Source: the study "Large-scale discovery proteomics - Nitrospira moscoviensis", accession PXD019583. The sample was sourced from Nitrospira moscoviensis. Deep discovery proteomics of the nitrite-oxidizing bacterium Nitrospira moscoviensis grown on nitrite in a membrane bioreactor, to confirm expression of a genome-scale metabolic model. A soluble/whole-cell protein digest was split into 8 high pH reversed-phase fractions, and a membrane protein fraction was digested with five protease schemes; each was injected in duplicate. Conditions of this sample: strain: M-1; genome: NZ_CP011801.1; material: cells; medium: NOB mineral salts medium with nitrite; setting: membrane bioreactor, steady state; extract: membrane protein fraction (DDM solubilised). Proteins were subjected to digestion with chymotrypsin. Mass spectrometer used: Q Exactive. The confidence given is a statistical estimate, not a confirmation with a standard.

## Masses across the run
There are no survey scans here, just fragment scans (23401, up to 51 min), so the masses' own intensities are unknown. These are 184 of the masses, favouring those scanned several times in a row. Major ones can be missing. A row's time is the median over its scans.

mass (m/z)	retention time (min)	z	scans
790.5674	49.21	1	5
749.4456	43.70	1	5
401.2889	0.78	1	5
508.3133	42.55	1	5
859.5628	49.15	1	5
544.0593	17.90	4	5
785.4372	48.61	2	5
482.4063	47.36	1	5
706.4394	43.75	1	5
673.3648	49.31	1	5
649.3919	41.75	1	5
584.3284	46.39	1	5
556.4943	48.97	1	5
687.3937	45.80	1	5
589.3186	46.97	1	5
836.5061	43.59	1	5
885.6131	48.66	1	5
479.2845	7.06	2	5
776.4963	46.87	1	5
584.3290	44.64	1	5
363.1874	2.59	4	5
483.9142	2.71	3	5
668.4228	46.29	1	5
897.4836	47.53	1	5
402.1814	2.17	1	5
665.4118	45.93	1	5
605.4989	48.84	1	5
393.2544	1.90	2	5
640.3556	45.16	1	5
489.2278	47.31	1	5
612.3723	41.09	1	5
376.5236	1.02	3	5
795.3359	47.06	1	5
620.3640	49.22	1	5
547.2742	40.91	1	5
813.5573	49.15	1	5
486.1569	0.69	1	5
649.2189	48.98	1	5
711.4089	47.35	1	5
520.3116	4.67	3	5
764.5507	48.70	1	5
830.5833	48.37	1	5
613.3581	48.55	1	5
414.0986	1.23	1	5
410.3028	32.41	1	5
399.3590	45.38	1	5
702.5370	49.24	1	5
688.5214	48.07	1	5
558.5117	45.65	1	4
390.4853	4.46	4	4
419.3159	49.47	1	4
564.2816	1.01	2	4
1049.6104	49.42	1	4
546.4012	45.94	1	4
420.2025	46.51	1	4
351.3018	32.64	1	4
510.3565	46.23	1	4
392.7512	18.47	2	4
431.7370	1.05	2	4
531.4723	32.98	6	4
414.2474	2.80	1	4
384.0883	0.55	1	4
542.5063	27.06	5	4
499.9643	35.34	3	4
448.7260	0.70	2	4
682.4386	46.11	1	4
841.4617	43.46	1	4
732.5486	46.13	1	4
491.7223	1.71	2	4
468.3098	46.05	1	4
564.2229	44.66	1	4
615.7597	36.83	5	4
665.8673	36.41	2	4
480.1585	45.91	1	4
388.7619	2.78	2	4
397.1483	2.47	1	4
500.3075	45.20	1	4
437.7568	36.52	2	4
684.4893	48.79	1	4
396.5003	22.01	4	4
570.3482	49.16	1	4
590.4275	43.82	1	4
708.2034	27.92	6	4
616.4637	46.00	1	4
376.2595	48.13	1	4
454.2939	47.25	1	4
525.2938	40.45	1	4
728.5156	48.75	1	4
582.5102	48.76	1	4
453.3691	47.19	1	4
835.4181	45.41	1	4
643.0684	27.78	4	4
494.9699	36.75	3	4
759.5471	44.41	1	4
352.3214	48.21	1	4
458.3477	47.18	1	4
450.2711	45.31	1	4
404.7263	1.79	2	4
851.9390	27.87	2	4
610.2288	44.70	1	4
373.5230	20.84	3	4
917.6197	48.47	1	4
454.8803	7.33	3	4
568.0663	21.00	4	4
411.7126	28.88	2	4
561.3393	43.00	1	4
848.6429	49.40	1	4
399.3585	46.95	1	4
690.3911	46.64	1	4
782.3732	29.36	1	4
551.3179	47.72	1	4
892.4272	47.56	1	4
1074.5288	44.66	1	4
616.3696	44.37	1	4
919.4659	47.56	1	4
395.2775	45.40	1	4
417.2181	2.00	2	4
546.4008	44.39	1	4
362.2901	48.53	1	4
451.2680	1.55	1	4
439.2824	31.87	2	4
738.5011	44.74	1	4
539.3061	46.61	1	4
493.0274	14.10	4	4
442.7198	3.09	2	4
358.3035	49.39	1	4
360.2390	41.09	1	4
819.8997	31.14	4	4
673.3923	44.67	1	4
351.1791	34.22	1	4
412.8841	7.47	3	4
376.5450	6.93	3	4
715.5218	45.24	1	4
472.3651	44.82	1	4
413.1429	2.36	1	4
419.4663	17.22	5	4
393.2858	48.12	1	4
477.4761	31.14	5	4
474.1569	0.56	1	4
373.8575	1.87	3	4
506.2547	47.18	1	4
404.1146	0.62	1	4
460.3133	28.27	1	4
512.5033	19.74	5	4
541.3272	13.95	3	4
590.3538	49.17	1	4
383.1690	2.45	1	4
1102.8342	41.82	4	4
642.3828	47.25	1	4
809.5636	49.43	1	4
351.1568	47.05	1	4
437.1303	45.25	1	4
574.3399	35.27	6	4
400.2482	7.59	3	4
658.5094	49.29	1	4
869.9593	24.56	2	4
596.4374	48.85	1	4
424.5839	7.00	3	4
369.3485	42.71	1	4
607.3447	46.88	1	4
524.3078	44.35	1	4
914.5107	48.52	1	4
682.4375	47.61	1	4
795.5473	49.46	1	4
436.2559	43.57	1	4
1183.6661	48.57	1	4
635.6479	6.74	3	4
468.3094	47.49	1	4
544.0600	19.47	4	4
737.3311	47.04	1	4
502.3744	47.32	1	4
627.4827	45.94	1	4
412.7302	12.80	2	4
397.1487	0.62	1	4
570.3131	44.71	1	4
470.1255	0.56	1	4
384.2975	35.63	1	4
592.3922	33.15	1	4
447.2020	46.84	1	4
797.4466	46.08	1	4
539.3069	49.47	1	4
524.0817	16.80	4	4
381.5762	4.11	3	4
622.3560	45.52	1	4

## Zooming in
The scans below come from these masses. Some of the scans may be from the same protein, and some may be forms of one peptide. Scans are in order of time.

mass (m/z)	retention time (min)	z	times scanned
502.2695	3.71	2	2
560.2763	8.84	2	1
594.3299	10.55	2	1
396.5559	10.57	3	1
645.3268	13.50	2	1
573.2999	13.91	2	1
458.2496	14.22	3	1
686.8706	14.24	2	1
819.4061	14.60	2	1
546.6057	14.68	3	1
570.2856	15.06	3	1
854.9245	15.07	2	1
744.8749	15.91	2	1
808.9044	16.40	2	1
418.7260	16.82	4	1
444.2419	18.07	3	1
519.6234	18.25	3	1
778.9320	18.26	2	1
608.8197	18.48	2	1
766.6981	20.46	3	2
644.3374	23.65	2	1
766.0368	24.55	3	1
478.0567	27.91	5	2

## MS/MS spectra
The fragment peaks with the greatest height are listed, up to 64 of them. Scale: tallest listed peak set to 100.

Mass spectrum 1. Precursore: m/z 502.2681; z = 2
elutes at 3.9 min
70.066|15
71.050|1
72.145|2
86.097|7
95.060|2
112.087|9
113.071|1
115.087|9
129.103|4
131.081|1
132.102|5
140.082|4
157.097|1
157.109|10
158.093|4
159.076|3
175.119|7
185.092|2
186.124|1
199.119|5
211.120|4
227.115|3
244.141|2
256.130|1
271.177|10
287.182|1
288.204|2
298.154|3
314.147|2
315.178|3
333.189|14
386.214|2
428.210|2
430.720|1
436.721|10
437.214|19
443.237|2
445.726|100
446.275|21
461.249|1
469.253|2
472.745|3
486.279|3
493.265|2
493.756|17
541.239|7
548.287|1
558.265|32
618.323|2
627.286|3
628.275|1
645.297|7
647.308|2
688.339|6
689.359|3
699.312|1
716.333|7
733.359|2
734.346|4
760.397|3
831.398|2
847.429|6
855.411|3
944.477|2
Annotated peaks: 132.102 -> y1; 288.204 -> y2; 446.275 -> y4; 618.323 -> y6; 689.359 -> y7; 760.397 -> y8; 847.429 -> y9; 244.141 -> b2; 315.178 -> b3; 386.214 -> b4; 443.237 -> b5; 558.265 -> b6; 645.297 -> b7; 716.333 -> b8; 436.721 -> b9++; 271.177 -> y2-NH3; 227.115 -> b2-NH3; 298.154 -> b3-NH3; 541.239 -> b6-NH3; 627.286 -> b7-H2O; 628.275 -> b7-NH3; 314.147 -> b7-H2O++; 699.312 -> b8-NH3; 855.411 -> b9-NH3; 428.210 -> b9-NH3++; 287.182 -> a3; 688.339 -> a8; 493.265 -> precursor-H2O++; 493.756 -> precursor-NH3++; 131.081 -> int SA-CO; 159.076 -> int SA; 86.097 -> imm. L/I; 112.087 -> imm. R-NH3
Assignment: RSAAGDSARL
Estimated probability: 0.99

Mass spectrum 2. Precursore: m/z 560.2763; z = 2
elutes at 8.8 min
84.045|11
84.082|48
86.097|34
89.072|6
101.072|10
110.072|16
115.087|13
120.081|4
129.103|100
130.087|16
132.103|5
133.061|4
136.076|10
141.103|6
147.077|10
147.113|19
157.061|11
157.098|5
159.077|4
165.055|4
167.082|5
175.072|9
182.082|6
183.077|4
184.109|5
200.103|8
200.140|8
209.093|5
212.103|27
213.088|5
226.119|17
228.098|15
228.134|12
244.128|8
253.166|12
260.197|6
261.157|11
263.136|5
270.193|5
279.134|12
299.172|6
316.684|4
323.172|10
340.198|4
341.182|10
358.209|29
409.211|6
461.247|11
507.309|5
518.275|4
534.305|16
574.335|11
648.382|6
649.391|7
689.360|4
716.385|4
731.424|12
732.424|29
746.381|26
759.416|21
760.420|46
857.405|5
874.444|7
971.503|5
Annotated peaks: 147.077 -> y1; 461.247 -> y4; 574.335 -> y5; 689.360 -> y6; 746.381 -> y7; 874.444 -> y8; 175.072 -> b2; 200.103 -> y2-H2O; 157.061 -> b2-H2O; 228.098 -> b3-H2O; 84.045 -> imm. Q-NH3; 86.097 -> imm. L/I; 101.072 -> imm. Q
Assignment: SSAQGDLSRAQ
Estimated probability: 0.99

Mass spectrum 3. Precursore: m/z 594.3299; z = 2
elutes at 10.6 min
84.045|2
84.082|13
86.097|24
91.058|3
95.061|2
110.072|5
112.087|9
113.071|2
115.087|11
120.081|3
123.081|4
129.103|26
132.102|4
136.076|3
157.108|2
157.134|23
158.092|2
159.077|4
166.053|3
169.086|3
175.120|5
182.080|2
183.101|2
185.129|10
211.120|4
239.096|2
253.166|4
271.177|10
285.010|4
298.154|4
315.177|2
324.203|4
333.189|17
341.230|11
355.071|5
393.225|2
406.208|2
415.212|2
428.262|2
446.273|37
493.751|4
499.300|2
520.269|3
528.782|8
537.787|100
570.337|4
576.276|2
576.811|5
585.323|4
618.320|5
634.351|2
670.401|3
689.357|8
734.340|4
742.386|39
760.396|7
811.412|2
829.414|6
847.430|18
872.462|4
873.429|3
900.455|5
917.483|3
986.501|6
Relative to scan 1, the neutral mass is about 184.12 Da heavier. Recurring here: scan 1's y1, y4, y6, y7, y8 and y9. Shifted by that mass: that scan's b2 to 428.262 (b4 here), b3 to 499.300 (b5 here), b4 to 570.337 (b6 here), b6 to 742.386 (b8 here), b7 to 829.414 (b9 here).
Annotated peaks: 132.102 -> y1; 446.273 -> y4; 618.320 -> y6; 689.357 -> y7; 760.396 -> y8; 847.430 -> y9; 185.129 -> b2; 341.230 -> b3; 428.262 -> b4; 499.300 -> b5; 570.337 -> b6; 742.386 -> b8; 829.414 -> b9; 415.212 -> b9++; 900.455 -> b10; 528.782 -> b11++; 271.177 -> y2-NH3; 986.501 -> y10-NH3; 493.751 -> y10-NH3++; 324.203 -> b3-NH3; 811.412 -> b9-H2O; 406.208 -> b9-H2O++; 520.269 -> b11-NH3++; 157.134 -> a2; 872.462 -> a10; 585.323 -> precursor-H2O++; 159.077 -> int SA; 315.177 -> int RSA; 86.097 -> imm. L/I; 112.087 -> imm. R-NH3
Assignment: ALRSAAGDSARL
Estimated probability: 0.99

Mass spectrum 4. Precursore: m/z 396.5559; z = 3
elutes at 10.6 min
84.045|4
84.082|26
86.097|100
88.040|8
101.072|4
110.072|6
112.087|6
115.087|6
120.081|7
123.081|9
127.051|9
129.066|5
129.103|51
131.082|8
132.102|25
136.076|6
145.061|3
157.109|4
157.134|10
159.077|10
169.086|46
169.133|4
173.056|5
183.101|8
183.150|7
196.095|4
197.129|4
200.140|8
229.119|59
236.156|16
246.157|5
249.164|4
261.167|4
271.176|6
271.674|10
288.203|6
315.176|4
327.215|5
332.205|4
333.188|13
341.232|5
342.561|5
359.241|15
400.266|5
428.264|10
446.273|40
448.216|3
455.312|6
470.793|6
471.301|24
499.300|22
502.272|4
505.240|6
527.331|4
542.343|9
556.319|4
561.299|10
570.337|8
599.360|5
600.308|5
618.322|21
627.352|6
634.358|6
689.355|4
The same neutral mass as scan 3, at another charge and at about the same time. Recurring here: that scan's b3, b4, b5, b6, y1, y4, y6 and y7.
Annotated peaks: 132.102 -> y1; 288.203 -> y2; 359.241 -> y3; 446.273 -> y4; 561.299 -> y5; 618.322 -> y6; 689.355 -> y7; 502.272 -> y10++; 341.232 -> b3; 428.264 -> b4; 499.300 -> b5; 570.337 -> b6; 627.352 -> b7; 271.176 -> y2-NH3; 600.308 -> y6-H2O; 157.134 -> a2; 400.266 -> a4; 471.301 -> a5; 542.343 -> a6; 599.360 -> a7; 315.176 -> int RSA; 86.097 -> imm. L/I; 88.040 -> imm. D; 112.087 -> imm. R-NH3
Assignment: ALRSAAGDSARL
Estimated probability: 0.99

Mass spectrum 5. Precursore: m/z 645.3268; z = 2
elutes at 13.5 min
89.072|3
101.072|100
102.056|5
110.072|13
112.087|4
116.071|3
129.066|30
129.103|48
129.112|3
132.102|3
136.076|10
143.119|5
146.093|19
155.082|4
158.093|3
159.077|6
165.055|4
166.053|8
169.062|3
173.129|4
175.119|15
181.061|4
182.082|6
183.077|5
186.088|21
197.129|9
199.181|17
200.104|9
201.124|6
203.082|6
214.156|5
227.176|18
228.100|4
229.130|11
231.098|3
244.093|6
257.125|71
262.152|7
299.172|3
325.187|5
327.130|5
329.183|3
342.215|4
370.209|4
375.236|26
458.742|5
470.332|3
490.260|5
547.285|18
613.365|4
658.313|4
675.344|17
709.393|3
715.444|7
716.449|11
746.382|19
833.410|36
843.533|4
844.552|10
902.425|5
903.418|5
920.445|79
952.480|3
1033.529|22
Annotated peaks: 175.119 -> y1; 262.152 -> y2; 375.236 -> y3; 490.260 -> y4; 547.285 -> y5; 675.344 -> y6; 746.382 -> y7; 833.410 -> y8; 920.445 -> y9; 1033.529 -> y10; 129.066 -> b2; 257.125 -> b3; 370.209 -> b4; 158.093 -> y1-NH3; 658.313 -> y6-NH3; 903.418 -> y9-NH3; 101.072 -> a2; 229.130 -> a3; 342.215 -> a4; 159.077 -> int SA; 173.129 -> int LS-CO; 186.088 -> int GQ; 200.104 -> int AQ; 201.124 -> int LS; 299.172 -> int GQL; 329.183 -> int QLS; 112.087 -> imm. R-NH3
Assignment: AGQLSSAQGDLSR
Estimated probability: 0.99

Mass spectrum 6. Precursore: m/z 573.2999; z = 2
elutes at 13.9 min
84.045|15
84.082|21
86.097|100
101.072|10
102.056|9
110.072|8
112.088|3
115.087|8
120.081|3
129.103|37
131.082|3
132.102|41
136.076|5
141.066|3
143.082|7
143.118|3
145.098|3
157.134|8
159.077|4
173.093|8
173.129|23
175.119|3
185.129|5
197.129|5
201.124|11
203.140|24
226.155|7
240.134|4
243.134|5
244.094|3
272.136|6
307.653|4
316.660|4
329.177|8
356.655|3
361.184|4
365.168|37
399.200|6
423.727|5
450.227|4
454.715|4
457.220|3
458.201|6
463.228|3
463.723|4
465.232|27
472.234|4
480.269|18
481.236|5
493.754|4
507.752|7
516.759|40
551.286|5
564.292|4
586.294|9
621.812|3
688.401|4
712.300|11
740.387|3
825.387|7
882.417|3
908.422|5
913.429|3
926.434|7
Annotated peaks: 132.102 -> y1; 203.140 -> y2; 688.401 -> y6; 480.269 -> y8++; 458.201 -> b4; 307.653 -> b5++; 365.168 -> b6++; 472.234 -> b8++; 507.752 -> b9++; 185.129 -> y2-H2O; 712.300 -> b6-NH3; 356.655 -> b6-NH3++; 825.387 -> b7-NH3; 926.434 -> b8-NH3; 463.228 -> b8-H2O++; 463.723 -> b8-NH3++; 159.077 -> a2; 564.292 -> precursor-H2O++; 145.098 -> int TA-CO; 173.093 -> int TA; 272.136 -> int DR; 86.097 -> imm. L/I; 112.088 -> imm. R-NH3
Assignment: ADRDRDLTAL
Estimated probability: 0.95

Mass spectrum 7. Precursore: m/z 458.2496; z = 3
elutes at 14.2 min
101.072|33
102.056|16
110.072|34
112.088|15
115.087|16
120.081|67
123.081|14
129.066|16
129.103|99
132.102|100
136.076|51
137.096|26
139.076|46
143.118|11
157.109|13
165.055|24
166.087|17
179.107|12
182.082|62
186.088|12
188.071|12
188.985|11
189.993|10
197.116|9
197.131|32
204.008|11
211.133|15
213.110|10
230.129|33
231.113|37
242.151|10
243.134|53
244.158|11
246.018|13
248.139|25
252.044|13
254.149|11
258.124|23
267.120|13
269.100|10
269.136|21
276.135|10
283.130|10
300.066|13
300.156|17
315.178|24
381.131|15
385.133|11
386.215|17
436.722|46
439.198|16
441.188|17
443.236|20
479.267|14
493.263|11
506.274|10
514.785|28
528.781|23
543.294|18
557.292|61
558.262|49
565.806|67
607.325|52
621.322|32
Relative to scan 1, the neutral mass is about 369.21 Da heavier. The peaks in common include scan 1's b3, b4, b5, b6, b9++ and y1.
Annotated peaks: 132.102 -> y1; 315.178 -> b3; 386.215 -> b4; 443.236 -> b5; 558.262 -> b6; 436.722 -> b9++; 493.263 -> b10++; 528.781 -> b11++; 557.292 -> b12++; 621.322 -> b13++; 242.151 -> y2-H2O; 243.134 -> y2-NH3; 300.156 -> y3-NH3; 101.072 -> imm. Q; 112.088 -> imm. R-NH3
Assignment: RSAAGDSARLAGQL
Estimated probability: 0.99

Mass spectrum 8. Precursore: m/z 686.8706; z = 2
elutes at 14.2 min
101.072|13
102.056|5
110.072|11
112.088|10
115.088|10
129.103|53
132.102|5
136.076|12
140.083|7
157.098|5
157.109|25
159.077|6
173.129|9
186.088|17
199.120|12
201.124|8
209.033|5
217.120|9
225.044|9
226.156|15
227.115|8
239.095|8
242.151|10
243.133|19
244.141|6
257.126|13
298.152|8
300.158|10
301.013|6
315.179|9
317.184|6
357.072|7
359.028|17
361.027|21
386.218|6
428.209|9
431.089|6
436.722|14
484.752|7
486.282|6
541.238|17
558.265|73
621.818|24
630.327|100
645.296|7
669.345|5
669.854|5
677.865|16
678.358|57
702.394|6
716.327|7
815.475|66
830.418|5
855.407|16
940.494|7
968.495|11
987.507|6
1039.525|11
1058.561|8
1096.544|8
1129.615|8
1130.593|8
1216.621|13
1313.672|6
The same neutral mass as scan 7, in a different charge state and at about the same time. Shared peaks include scan 7's b3, b4, b6, b9++ and y1.
Annotated peaks: 132.102 -> y1; 317.184 -> y3; 815.475 -> y8; 1058.561 -> y11; 1129.615 -> y12; 1216.621 -> y13; 244.141 -> b2; 315.179 -> b3; 386.218 -> b4; 558.265 -> b6; 645.296 -> b7; 716.327 -> b8; 436.722 -> b9++; 242.151 -> y2-H2O; 243.133 -> y2-NH3; 300.158 -> y3-NH3; 227.115 -> b2-NH3; 298.152 -> b3-NH3; 541.238 -> b6-NH3; 855.407 -> b9-NH3; 428.209 -> b9-NH3++; 968.495 -> b10-NH3; 484.752 -> b10-NH3++; 1039.525 -> b11-NH3; 1096.544 -> b12-NH3; 677.865 -> precursor-H2O++; 678.358 -> precursor-NH3++; 159.077 -> int SA; 186.088 -> int GQ; 257.126 -> int AGQ; 101.072 -> imm. Q; 112.088 -> imm. R-NH3
Assignment: RSAAGDSARLAGQL
Estimated probability: 0.99

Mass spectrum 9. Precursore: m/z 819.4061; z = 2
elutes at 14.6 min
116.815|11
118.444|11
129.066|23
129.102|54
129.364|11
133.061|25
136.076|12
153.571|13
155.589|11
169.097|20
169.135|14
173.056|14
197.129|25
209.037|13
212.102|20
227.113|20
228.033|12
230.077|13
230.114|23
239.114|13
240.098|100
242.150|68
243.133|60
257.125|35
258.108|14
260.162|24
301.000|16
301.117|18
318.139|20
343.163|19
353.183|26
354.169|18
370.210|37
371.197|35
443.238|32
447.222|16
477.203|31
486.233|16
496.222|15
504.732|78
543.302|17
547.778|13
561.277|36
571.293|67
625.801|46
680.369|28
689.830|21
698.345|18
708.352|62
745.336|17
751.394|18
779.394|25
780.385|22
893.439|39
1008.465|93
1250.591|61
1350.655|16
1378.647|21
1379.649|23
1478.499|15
Annotated peaks: 260.162 -> y2; 443.238 -> b4; 571.293 -> b5; 708.352 -> b6; 779.394 -> b7; 893.439 -> b8; 447.222 -> b8++; 1008.465 -> b9; 504.732 -> b9++; 561.277 -> b10++; 1250.591 -> b11; 625.801 -> b11++; 1378.647 -> b12; 689.830 -> b12++; 242.150 -> y2-H2O; 243.133 -> y2-NH3; 370.210 -> y3-H2O; 371.197 -> y3-NH3; 227.113 -> b2-NH3; 496.222 -> b9-NH3++; 745.336 -> b13-NH3++; 543.302 -> a5; 751.394 -> a7; 1350.655 -> a12; 230.077 -> int ND; 230.114 -> int EQ-CO; 240.098 -> int EQ-H2O; 257.125 -> int QQ; 258.108 -> int EQ; 301.117 -> int AND; 343.163 -> int NDL; 1379.649 -> b12 13C
Assignment: SRAQQHANDLEQQL
Estimated probability: 0.99

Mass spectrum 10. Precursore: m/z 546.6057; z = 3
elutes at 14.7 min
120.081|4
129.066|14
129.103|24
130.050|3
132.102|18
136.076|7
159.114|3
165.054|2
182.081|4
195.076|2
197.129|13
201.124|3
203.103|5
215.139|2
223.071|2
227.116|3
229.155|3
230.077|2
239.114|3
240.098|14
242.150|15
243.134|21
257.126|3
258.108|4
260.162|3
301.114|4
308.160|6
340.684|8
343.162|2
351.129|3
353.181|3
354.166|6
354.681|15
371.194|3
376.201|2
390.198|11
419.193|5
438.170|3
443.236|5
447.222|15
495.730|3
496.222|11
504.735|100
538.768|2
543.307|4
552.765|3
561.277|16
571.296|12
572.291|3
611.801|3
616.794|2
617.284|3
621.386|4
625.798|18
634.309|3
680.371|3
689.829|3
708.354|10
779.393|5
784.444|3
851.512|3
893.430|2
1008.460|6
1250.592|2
Same neutral mass as scan 9, in a different charge state and at about the same time. Shared peaks include scan 9's b8++, b9, b9++, b10++, b11, b11++, b12++ and y2.
Annotated peaks: 132.102 -> y1; 260.162 -> y2; 443.236 -> b4; 571.296 -> b5; 708.354 -> b6; 354.681 -> b6++; 779.393 -> b7; 390.198 -> b7++; 893.430 -> b8; 447.222 -> b8++; 1008.460 -> b9; 504.735 -> b9++; 561.277 -> b10++; 1250.592 -> b11; 625.798 -> b11++; 689.829 -> b12++; 242.150 -> y2-H2O; 243.134 -> y2-NH3; 371.194 -> y3-NH3; 227.116 -> b2-NH3; 495.730 -> b9-H2O++; 496.222 -> b9-NH3++; 552.765 -> b10-NH3++; 616.794 -> b11-H2O++; 617.284 -> b11-NH3++; 230.077 -> int ND; 240.098 -> int EQ-H2O; 257.126 -> int QQ; 258.108 -> int EQ; 301.114 -> int AND; 343.162 -> int NDL
Assignment: SRAQQHANDLEQQL
Estimated probability: 0.99

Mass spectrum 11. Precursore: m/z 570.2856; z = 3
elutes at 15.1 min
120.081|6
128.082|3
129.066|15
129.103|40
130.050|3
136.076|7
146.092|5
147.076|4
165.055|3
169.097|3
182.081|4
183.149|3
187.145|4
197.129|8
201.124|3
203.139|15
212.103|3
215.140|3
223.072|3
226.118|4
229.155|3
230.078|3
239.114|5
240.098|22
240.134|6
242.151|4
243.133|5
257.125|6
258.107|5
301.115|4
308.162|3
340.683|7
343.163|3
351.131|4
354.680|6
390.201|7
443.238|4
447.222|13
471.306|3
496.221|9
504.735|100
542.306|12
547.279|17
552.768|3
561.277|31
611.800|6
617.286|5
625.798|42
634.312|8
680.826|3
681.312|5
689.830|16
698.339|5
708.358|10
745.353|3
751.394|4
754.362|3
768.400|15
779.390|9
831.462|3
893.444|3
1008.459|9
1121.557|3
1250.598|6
Against scan 9, this peptide measures about 71.04 Da heavier. Recurring here: scan 9's b8, b8++, b9, b9++, b10++, b11, b11++ and b12++.
Annotated peaks: 203.139 -> y2; 443.238 -> b4; 708.358 -> b6; 354.680 -> b6++; 779.390 -> b7; 390.201 -> b7++; 893.444 -> b8; 447.222 -> b8++; 1008.459 -> b9; 504.735 -> b9++; 1121.557 -> b10; 561.277 -> b10++; 1250.598 -> b11; 625.798 -> b11++; 689.830 -> b12++; 496.221 -> b9-NH3++; 552.768 -> b10-NH3++; 617.286 -> b11-NH3++; 680.826 -> b12-H2O++; 681.312 -> b12-NH3++; 745.353 -> b13-NH3++; 751.394 -> a7; 215.140 -> int LE-CO; 230.078 -> int ND; 240.098 -> int EQ-H2O; 242.151 -> int QL; 243.133 -> int LE; 257.125 -> int QQ; 258.107 -> int EQ; 301.115 -> int AND; 343.163 -> int NDL
Assignment: SRAQQHANDLEQQLA
Estimated probability: 0.99

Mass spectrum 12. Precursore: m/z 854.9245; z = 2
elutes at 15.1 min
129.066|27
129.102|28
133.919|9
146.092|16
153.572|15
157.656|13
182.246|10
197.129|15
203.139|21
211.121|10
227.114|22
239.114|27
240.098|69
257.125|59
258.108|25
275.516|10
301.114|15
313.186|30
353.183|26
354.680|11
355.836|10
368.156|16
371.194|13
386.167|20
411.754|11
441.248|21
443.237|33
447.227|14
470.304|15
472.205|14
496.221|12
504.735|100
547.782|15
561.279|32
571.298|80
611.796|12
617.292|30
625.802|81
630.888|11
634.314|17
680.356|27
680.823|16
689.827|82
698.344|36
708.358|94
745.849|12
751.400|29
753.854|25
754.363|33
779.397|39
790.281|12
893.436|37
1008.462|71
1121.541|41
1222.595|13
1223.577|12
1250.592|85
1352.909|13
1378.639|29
The same neutral mass as scan 11, at another charge and at about the same time. The peaks in common include that scan's b9, b9++, b10, b10++, b11, b11++, b12++ and y2.
Annotated peaks: 203.139 -> y2; 443.237 -> b4; 571.298 -> b5; 708.358 -> b6; 779.397 -> b7; 893.436 -> b8; 447.227 -> b8++; 1008.462 -> b9; 504.735 -> b9++; 1121.541 -> b10; 561.279 -> b10++; 1250.592 -> b11; 625.802 -> b11++; 1378.639 -> b12; 689.827 -> b12++; 753.854 -> b13++; 313.186 -> y3-H2O; 441.248 -> y4-H2O; 227.114 -> b2-NH3; 496.221 -> b9-NH3++; 617.292 -> b11-NH3++; 680.823 -> b12-H2O++; 680.356 -> a6; 751.400 -> a7; 1222.595 -> a11; 240.098 -> int EQ-H2O; 257.125 -> int QQ; 258.108 -> int EQ; 301.114 -> int AND; 353.183 -> int LEQ-H2O; 368.156 -> int EQQ-H2O; 371.194 -> int LEQ; 386.167 -> int EQQ; 472.205 -> int NDLE
Assignment: SRAQQHANDLEQQLA
Estimated probability: 0.99

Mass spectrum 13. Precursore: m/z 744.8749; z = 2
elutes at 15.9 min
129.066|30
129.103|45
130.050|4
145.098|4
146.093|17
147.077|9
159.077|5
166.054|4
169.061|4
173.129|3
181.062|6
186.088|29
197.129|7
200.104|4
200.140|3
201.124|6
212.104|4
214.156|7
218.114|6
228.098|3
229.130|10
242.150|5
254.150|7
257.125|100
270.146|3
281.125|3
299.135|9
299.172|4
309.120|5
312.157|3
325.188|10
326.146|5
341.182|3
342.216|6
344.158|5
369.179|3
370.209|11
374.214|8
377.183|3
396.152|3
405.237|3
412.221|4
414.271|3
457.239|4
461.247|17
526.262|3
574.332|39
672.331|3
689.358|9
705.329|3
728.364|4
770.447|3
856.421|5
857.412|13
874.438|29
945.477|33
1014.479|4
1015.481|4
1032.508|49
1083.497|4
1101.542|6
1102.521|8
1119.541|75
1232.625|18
Relative to scan 5, the neutral mass is about 199.10 Da heavier. The peaks in common include scan 5's b2, b3 and b4. Moved by the same mass: that scan's y1 to 374.214 (y3 here), y2 to 461.247 (y4 here), y3 to 574.332 (y5 here), y4 to 689.358 (y6 here), y6 to 874.438 (y8 here).
Annotated peaks: 147.077 -> y1; 218.114 -> y2; 374.214 -> y3; 461.247 -> y4; 574.332 -> y5; 689.358 -> y6; 874.438 -> y8; 945.477 -> y9; 1032.508 -> y10; 1119.541 -> y11; 1232.625 -> y12; 129.066 -> b2; 257.125 -> b3; 370.209 -> b4; 457.239 -> b5; 130.050 -> y1-NH3; 200.104 -> y2-H2O; 672.331 -> y6-NH3; 728.364 -> y7-H2O; 856.421 -> y8-H2O; 857.412 -> y8-NH3; 1015.481 -> y10-NH3; 1102.521 -> y11-NH3; 526.262 -> b6-H2O; 229.130 -> a3; 342.216 -> a4; 159.077 -> int SA; 173.129 -> int LS-CO; 186.088 -> int GQ; 201.124 -> int LS; 214.156 -> int QL-CO; 242.150 -> int QL; 299.172 -> int GQL; 344.158 -> int SAQG
Assignment: AGQLSSAQGDLSRAQ
Estimated probability: 0.99

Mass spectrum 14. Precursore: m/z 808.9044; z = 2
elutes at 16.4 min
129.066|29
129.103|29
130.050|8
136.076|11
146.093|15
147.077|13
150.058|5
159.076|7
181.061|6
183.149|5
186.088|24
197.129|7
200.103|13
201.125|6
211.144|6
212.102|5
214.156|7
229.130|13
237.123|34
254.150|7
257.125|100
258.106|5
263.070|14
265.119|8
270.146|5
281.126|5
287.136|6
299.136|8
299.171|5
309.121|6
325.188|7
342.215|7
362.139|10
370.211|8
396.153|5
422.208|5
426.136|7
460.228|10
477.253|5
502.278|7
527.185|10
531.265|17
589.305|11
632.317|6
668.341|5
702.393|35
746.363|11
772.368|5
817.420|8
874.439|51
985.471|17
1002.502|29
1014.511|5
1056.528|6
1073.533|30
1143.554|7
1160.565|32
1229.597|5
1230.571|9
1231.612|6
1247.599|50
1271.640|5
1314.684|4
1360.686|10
Relative to scan 13, this peptide measures about 128.06 Da heavier. The peaks in common include that scan's b2, b3, b4 and y1. Moved by the same mass: scan 13's y3 to 502.278 (y4 here), y4 to 589.305 (y5 here), y5 to 702.393 (y6 here), y6 to 817.420 (y7 here), y8 to 1002.502 (y9 here).
Annotated peaks: 147.077 -> y1; 502.278 -> y4; 589.305 -> y5; 702.393 -> y6; 817.420 -> y7; 874.439 -> y8; 1002.502 -> y9; 1073.533 -> y10; 1160.565 -> y11; 1247.599 -> y12; 1360.686 -> y13; 129.066 -> b2; 257.125 -> b3; 370.211 -> b4; 1271.640 -> b13; 130.050 -> y1-NH3; 258.106 -> y2-NH3; 985.471 -> y9-NH3; 1143.554 -> y11-NH3; 1229.597 -> y12-H2O; 1230.571 -> y12-NH3; 229.130 -> a3; 342.215 -> a4; 159.076 -> int SA; 186.088 -> int GQ; 200.103 -> int AQ; 201.125 -> int LS; 287.136 -> int SAQ; 299.171 -> int GQL
Assignment: AGQLSSAQGDLSRAQQ
Estimated probability: 0.99

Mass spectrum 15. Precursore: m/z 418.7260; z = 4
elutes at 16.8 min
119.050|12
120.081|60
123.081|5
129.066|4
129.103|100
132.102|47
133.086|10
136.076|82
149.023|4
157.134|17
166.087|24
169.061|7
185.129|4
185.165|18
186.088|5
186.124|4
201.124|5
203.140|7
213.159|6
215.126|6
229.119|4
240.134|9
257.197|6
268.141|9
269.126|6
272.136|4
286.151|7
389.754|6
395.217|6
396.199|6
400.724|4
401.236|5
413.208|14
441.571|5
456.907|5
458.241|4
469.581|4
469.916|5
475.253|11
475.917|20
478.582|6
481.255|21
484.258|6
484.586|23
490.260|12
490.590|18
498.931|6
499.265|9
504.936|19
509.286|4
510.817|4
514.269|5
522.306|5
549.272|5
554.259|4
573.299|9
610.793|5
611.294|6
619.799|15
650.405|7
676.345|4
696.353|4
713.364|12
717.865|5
Annotated peaks: 132.102 -> y1; 203.140 -> y2; 573.299 -> y10++; 286.151 -> b2; 713.364 -> b6; 456.907 -> b11+++; 490.590 -> b12+++; 514.269 -> b13+++; 185.129 -> y2-H2O; 268.141 -> b2-H2O; 269.126 -> b2-NH3; 396.199 -> b3-H2O; 509.286 -> b4-H2O; 619.799 -> b10-NH3++; 676.345 -> b11-NH3++
Assignment: ERQLADRDRDLTAL
Estimated probability: 0.90

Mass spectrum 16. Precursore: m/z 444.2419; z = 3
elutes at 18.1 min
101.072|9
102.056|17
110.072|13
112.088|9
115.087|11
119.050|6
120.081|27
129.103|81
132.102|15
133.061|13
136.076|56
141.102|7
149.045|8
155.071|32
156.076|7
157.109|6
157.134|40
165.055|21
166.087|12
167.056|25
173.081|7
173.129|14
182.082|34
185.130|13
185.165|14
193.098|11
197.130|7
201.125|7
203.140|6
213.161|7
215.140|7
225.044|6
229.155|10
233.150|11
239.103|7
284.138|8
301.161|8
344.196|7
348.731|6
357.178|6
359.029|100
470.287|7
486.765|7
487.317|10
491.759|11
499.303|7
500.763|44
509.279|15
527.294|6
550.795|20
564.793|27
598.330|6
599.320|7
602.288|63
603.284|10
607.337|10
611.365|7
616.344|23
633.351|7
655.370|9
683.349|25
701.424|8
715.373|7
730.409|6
Annotated peaks: 203.140 -> y2; 616.344 -> y5; 301.161 -> b3; 602.288 -> b6; 715.373 -> b7; 500.763 -> b9++; 564.793 -> b10++; 185.130 -> y2-H2O; 598.330 -> y5-H2O; 599.320 -> y5-NH3; 284.138 -> b3-NH3; 491.759 -> b9-H2O++; 101.072 -> imm. Q; 102.056 -> imm. E; 112.088 -> imm. R-NH3
Assignment: SGRVSDLERQLA
Estimated probability: 0.90

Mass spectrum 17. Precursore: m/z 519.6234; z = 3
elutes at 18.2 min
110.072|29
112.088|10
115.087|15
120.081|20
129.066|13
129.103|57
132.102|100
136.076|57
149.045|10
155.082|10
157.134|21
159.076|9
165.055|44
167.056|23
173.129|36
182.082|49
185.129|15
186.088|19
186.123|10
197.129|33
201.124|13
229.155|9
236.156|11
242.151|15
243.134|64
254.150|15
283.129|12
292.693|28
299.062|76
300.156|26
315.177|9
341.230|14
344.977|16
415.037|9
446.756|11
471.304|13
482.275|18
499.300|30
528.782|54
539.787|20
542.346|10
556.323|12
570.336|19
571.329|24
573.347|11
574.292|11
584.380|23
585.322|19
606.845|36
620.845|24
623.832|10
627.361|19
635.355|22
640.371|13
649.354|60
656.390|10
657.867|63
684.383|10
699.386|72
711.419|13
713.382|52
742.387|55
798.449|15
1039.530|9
Relative to scan 7, the neutral mass is about 184.12 Da heavier. Recurring here: that scan's y1. Shifted by that mass, divided by the ion's charge: that scan's b3 to 499.300 (b5 here), b4 to 570.336 (b6 here), b5 to 627.361 (b7 here), b6 to 742.387 (b8 here), b9++ to 528.782 (b11++ here).
Annotated peaks: 132.102 -> y1; 185.129 -> b2; 341.230 -> b3; 499.300 -> b5; 570.336 -> b6; 627.361 -> b7; 742.387 -> b8; 528.782 -> b11++; 585.322 -> b12++; 620.845 -> b13++; 649.354 -> b14++; 713.382 -> b15++; 242.151 -> y2-H2O; 243.134 -> y2-NH3; 300.156 -> y3-NH3; 711.419 -> y7-NH3; 798.449 -> y8-NH3; 482.275 -> b5-NH3; 1039.530 -> b11-NH3; 157.134 -> a2; 471.304 -> a5; 542.346 -> a6; 315.177 -> int RSA; 112.088 -> imm. R-NH3
Assignment: ALRSAAGDSARLAGQL
Estimated probability: 0.99

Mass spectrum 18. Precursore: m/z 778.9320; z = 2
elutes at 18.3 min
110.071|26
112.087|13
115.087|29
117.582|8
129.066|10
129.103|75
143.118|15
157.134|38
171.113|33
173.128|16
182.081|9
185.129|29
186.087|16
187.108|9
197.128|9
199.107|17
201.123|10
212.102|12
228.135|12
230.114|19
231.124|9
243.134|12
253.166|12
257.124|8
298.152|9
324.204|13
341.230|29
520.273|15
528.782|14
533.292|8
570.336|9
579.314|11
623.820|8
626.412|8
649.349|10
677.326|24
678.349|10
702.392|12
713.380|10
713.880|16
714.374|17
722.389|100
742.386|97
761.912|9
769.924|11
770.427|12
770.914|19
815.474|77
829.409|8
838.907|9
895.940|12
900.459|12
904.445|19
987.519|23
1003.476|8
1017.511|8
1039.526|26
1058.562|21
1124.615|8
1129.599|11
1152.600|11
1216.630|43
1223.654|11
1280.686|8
The same neutral mass as scan 17, at another charge and at about the same time. Recurring here: that scan's b2, b3, b6, b8, b11++, b14++ and b15++.
Annotated peaks: 815.474 -> y8; 987.519 -> y10; 1058.562 -> y11; 1129.599 -> y12; 1216.630 -> y13; 185.129 -> b2; 341.230 -> b3; 570.336 -> b6; 742.386 -> b8; 900.459 -> b10; 528.782 -> b11++; 649.349 -> b14++; 713.380 -> b15++; 243.134 -> y2-NH3; 324.204 -> b3-NH3; 1039.526 -> b11-NH3; 520.273 -> b11-NH3++; 1223.654 -> b13-NH3; 157.134 -> a2; 769.924 -> precursor-H2O++; 129.066 -> int AG; 186.087 -> int GQ; 212.102 -> int SAA-H2O; 230.114 -> int SAA; 257.124 -> int AGQ; 112.087 -> imm. R-NH3; 713.880 -> b15++ 13C; 770.427 -> precursor-H2O++ 13C
Assignment: ALRSAAGDSARLAGQL
Estimated probability: 0.99

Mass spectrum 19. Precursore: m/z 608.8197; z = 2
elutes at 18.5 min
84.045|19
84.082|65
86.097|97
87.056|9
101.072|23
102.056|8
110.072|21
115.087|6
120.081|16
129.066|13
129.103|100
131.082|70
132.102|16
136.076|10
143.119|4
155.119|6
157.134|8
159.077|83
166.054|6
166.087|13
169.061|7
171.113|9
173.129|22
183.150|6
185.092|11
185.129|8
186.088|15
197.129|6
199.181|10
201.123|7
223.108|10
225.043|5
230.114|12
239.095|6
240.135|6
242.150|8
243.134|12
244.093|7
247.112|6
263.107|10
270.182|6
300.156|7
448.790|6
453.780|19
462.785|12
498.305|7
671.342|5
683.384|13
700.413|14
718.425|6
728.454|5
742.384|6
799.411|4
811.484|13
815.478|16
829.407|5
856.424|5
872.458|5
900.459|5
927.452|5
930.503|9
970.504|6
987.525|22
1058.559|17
Against scan 8, this peptide measures about 156.10 Da lighter. Shared peaks include that scan's y1, y8 and y11. Shifted by that mass: that scan's b3 to 159.077 (b2 here), b4 to 230.114 (b3 here).
Annotated peaks: 132.102 -> y1; 815.478 -> y8; 930.503 -> y9; 987.525 -> y10; 1058.559 -> y11; 159.077 -> b2; 230.114 -> b3; 900.459 -> b10; 242.150 -> y2-H2O; 243.134 -> y2-NH3; 300.156 -> y3-NH3; 970.504 -> y10-NH3; 131.082 -> a2; 872.458 -> a10; 244.093 -> int AGD; 84.045 -> imm. Q-NH3; 86.097 -> imm. L/I; 101.072 -> imm. Q
Assignment: SAAGDSARLAGQL
Estimated probability: 0.99

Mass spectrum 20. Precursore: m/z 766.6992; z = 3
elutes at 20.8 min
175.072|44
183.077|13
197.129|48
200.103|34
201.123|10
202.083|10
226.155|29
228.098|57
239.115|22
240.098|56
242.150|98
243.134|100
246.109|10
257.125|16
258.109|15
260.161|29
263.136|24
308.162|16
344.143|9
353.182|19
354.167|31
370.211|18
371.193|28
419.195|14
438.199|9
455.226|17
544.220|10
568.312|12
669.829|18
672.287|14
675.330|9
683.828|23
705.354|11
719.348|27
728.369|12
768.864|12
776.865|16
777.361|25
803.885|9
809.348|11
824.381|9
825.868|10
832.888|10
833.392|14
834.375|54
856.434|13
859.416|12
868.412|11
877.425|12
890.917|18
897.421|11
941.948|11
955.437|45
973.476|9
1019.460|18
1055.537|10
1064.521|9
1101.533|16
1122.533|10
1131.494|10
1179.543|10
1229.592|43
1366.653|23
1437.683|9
Annotated peaks: 260.161 -> y2; 175.072 -> b2; 246.109 -> b3; 973.476 -> b10; 1101.533 -> b11; 1229.592 -> b12; 1366.653 -> b13; 683.828 -> b13++; 1437.683 -> b14; 719.348 -> b14++; 776.865 -> b15++; 834.375 -> b16++; 890.917 -> b17++; 955.437 -> b18++; 1019.460 -> b19++; 242.150 -> y2-H2O; 243.134 -> y2-NH3; 370.211 -> y3-H2O; 371.193 -> y3-NH3; 228.098 -> b3-H2O; 825.868 -> b16-NH3++; 200.103 -> int AQ; 201.123 -> int LS; 240.098 -> int EQ-H2O; 257.125 -> int QQ; 258.109 -> int EQ; 777.361 -> b15++ 13C
Assignment: SSAQGDLSRAQQHAN(+0.98)DLEQQL with an M+1 precursor
Estimated probability: 0.90

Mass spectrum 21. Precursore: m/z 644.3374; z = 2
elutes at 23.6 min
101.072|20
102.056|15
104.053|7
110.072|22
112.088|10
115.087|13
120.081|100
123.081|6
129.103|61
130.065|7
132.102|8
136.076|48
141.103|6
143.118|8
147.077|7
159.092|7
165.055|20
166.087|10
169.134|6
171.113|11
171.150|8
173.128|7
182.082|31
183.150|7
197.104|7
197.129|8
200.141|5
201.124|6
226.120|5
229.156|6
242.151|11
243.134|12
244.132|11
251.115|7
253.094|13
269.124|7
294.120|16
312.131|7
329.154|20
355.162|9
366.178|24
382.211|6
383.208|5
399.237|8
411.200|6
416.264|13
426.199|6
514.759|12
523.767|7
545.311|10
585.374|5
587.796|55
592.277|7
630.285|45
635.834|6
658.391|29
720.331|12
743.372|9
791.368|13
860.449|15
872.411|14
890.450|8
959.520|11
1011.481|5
Annotated peaks: 132.102 -> y1; 416.264 -> y3; 545.311 -> y4; 658.391 -> y5; 860.449 -> y7; 959.520 -> y8; 329.154 -> b3; 630.285 -> b6; 743.372 -> b7; 872.411 -> b8; 514.759 -> b9++; 242.151 -> y2-H2O; 243.134 -> y2-NH3; 399.237 -> y3-NH3; 312.131 -> b3-NH3; 411.200 -> b4-NH3; 1011.481 -> b9-NH3; 635.834 -> precursor-NH3++; 101.072 -> imm. Q; 102.056 -> imm. E; 112.088 -> imm. R-NH3
Assignment: (+27.99)-SGRVSDLERQL
Estimated probability: 0.80
Not ruled out: none of these 0.20

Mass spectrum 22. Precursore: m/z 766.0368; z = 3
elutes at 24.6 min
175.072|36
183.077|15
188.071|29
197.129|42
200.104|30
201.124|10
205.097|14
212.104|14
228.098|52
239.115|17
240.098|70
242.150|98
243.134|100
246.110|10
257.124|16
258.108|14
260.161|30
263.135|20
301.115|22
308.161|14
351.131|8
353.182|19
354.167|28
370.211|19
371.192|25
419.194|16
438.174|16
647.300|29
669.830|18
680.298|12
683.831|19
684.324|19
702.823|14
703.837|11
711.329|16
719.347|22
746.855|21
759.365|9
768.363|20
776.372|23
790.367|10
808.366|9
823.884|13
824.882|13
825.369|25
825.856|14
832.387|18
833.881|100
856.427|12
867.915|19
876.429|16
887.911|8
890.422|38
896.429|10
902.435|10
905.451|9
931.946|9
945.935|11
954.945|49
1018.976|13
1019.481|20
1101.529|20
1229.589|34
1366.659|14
Relative to scan 9, this peptide measures about 658.29 Da heavier. Recurring here: scan 9's y2. Shifted by that mass, divided by the ion's charge: that scan's b4 to 1101.529 (b11 here), b5 to 1229.589 (b12 here), b6 to 1366.659 (b13 here), b8++ to 776.372 (b15++ here), b9++ to 833.881 (b16++ here).
Annotated peaks: 260.161 -> y2; 175.072 -> b2; 246.110 -> b3; 902.435 -> b9; 1101.529 -> b11; 1229.589 -> b12; 1366.659 -> b13; 683.831 -> b13++; 719.347 -> b14++; 776.372 -> b15++; 833.881 -> b16++; 890.422 -> b17++; 954.945 -> b18++; 1018.976 -> b19++; 242.150 -> y2-H2O; 243.134 -> y2-NH3; 370.211 -> y3-H2O; 371.192 -> y3-NH3; 228.098 -> b3-H2O; 824.882 -> b16-H2O++; 825.369 -> b16-NH3++; 945.935 -> b18-H2O++; 200.104 -> int AQ; 201.124 -> int LS; 240.098 -> int EQ-H2O; 257.124 -> int QQ; 258.108 -> int EQ; 301.115 -> int QGD; 438.174 -> int HAND; 1019.481 -> b19++ 13C
Assignment: SSAQGDLSRAQQHANDLEQQL
Estimated probability: 0.99

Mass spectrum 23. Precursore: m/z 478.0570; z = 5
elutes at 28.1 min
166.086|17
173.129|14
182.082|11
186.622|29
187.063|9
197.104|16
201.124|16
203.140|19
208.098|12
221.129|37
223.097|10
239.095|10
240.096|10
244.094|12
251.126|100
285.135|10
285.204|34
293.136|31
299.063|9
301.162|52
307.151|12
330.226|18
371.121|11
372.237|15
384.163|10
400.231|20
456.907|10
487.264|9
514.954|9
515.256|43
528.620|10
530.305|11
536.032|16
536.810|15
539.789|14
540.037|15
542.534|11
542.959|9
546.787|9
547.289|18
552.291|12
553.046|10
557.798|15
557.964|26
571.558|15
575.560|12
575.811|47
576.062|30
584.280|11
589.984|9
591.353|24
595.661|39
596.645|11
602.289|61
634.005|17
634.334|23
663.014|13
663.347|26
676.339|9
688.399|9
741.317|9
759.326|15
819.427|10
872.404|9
Annotated peaks: 203.140 -> y2; 688.399 -> y6; 514.954 -> y13+++; 557.964 -> y14+++; 595.661 -> y15+++; 634.005 -> y16+++; 663.014 -> y17+++; 301.162 -> b3; 400.231 -> b4; 487.264 -> b5; 602.289 -> b6; 528.620 -> b14+++; 584.280 -> b6-H2O; 293.136 -> b6-NH3++; 372.237 -> a4; 634.334 -> y16+++ 13C; 663.347 -> y17+++ 13C
Assignment: SGRVSDLERQLADRDRDLTAL
Estimated probability: 0.90

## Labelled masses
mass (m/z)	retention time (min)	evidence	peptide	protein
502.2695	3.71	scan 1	RSAAGDSARL	Putative Outer membrane protein, OmpA/MotB family (A0A0K2G6R5)
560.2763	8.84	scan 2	SSAQGDLSRAQ	Putative Outer membrane protein, OmpA/MotB family (A0A0K2G6R5)
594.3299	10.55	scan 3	ALRSAAGDSARL	Putative Outer membrane protein, OmpA/MotB family (A0A0K2G6R5)
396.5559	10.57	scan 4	ALRSAAGDSARL	Putative Outer membrane protein, OmpA/MotB family (A0A0K2G6R5)
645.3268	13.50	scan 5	AGQLSSAQGDLSR	Putative Outer membrane protein, OmpA/MotB family (A0A0K2G6R5)
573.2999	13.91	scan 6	ADRDRDLTAL	Putative Outer membrane protein, OmpA/MotB family (A0A0K2G6R5)
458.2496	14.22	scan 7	RSAAGDSARLAGQL	Putative Outer membrane protein, OmpA/MotB family (A0A0K2G6R5)
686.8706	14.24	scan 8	RSAAGDSARLAGQL	Putative Outer membrane protein, OmpA/MotB family (A0A0K2G6R5)
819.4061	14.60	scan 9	SRAQQHANDLEQQL	Putative Outer membrane protein, OmpA/MotB family (A0A0K2G6R5)
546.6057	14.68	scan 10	SRAQQHANDLEQQL	Putative Outer membrane protein, OmpA/MotB family (A0A0K2G6R5)
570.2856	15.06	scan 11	SRAQQHANDLEQQLA	Putative Outer membrane protein, OmpA/MotB family (A0A0K2G6R5)
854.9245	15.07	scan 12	SRAQQHANDLEQQLA	Putative Outer membrane protein, OmpA/MotB family (A0A0K2G6R5)
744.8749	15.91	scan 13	AGQLSSAQGDLSRAQ	Putative Outer membrane protein, OmpA/MotB family (A0A0K2G6R5)
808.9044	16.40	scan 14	AGQLSSAQGDLSRAQQ	Putative Outer membrane protein, OmpA/MotB family (A0A0K2G6R5)
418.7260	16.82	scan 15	ERQLADRDRDLTAL	Putative Outer membrane protein, OmpA/MotB family (A0A0K2G6R5)
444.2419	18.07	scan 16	SGRVSDLERQLA	Putative Outer membrane protein, OmpA/MotB family (A0A0K2G6R5)
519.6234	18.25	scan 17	ALRSAAGDSARLAGQL	Putative Outer membrane protein, OmpA/MotB family (A0A0K2G6R5)
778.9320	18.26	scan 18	ALRSAAGDSARLAGQL	Putative Outer membrane protein, OmpA/MotB family (A0A0K2G6R5)
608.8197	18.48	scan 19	SAAGDSARLAGQL	Putative Outer membrane protein, OmpA/MotB family (A0A0K2G6R5)
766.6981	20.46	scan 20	SSAQGDLSRAQQHAN(+0.98)DLEQQL with an M+1 precursor	Putative Outer membrane protein, OmpA/MotB family (A0A0K2G6R5)
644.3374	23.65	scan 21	(+27.99)-SGRVSDLERQL (uncertain)	Putative Outer membrane protein, OmpA/MotB family (A0A0K2G6R5), if the peptide is right
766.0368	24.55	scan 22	SSAQGDLSRAQQHANDLEQQL	Putative Outer membrane protein, OmpA/MotB family (A0A0K2G6R5)
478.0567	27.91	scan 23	SGRVSDLERQLADRDRDLTAL	Putative Outer membrane protein, OmpA/MotB family (A0A0K2G6R5)

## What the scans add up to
- Scans 1, 2, 3, 4, 5, 6, 7, 8, 9, 10, 11, 12, 13, 14, 15, 16, 17, 18, 19, 20, 22 and 23: 16 peptides of Putative Outer membrane protein, OmpA/MotB family (NITMOv2_0198, A0A0K2G6R5). These scans cover residues 79-135 of its 415 residues. Scan 21 may belong here too.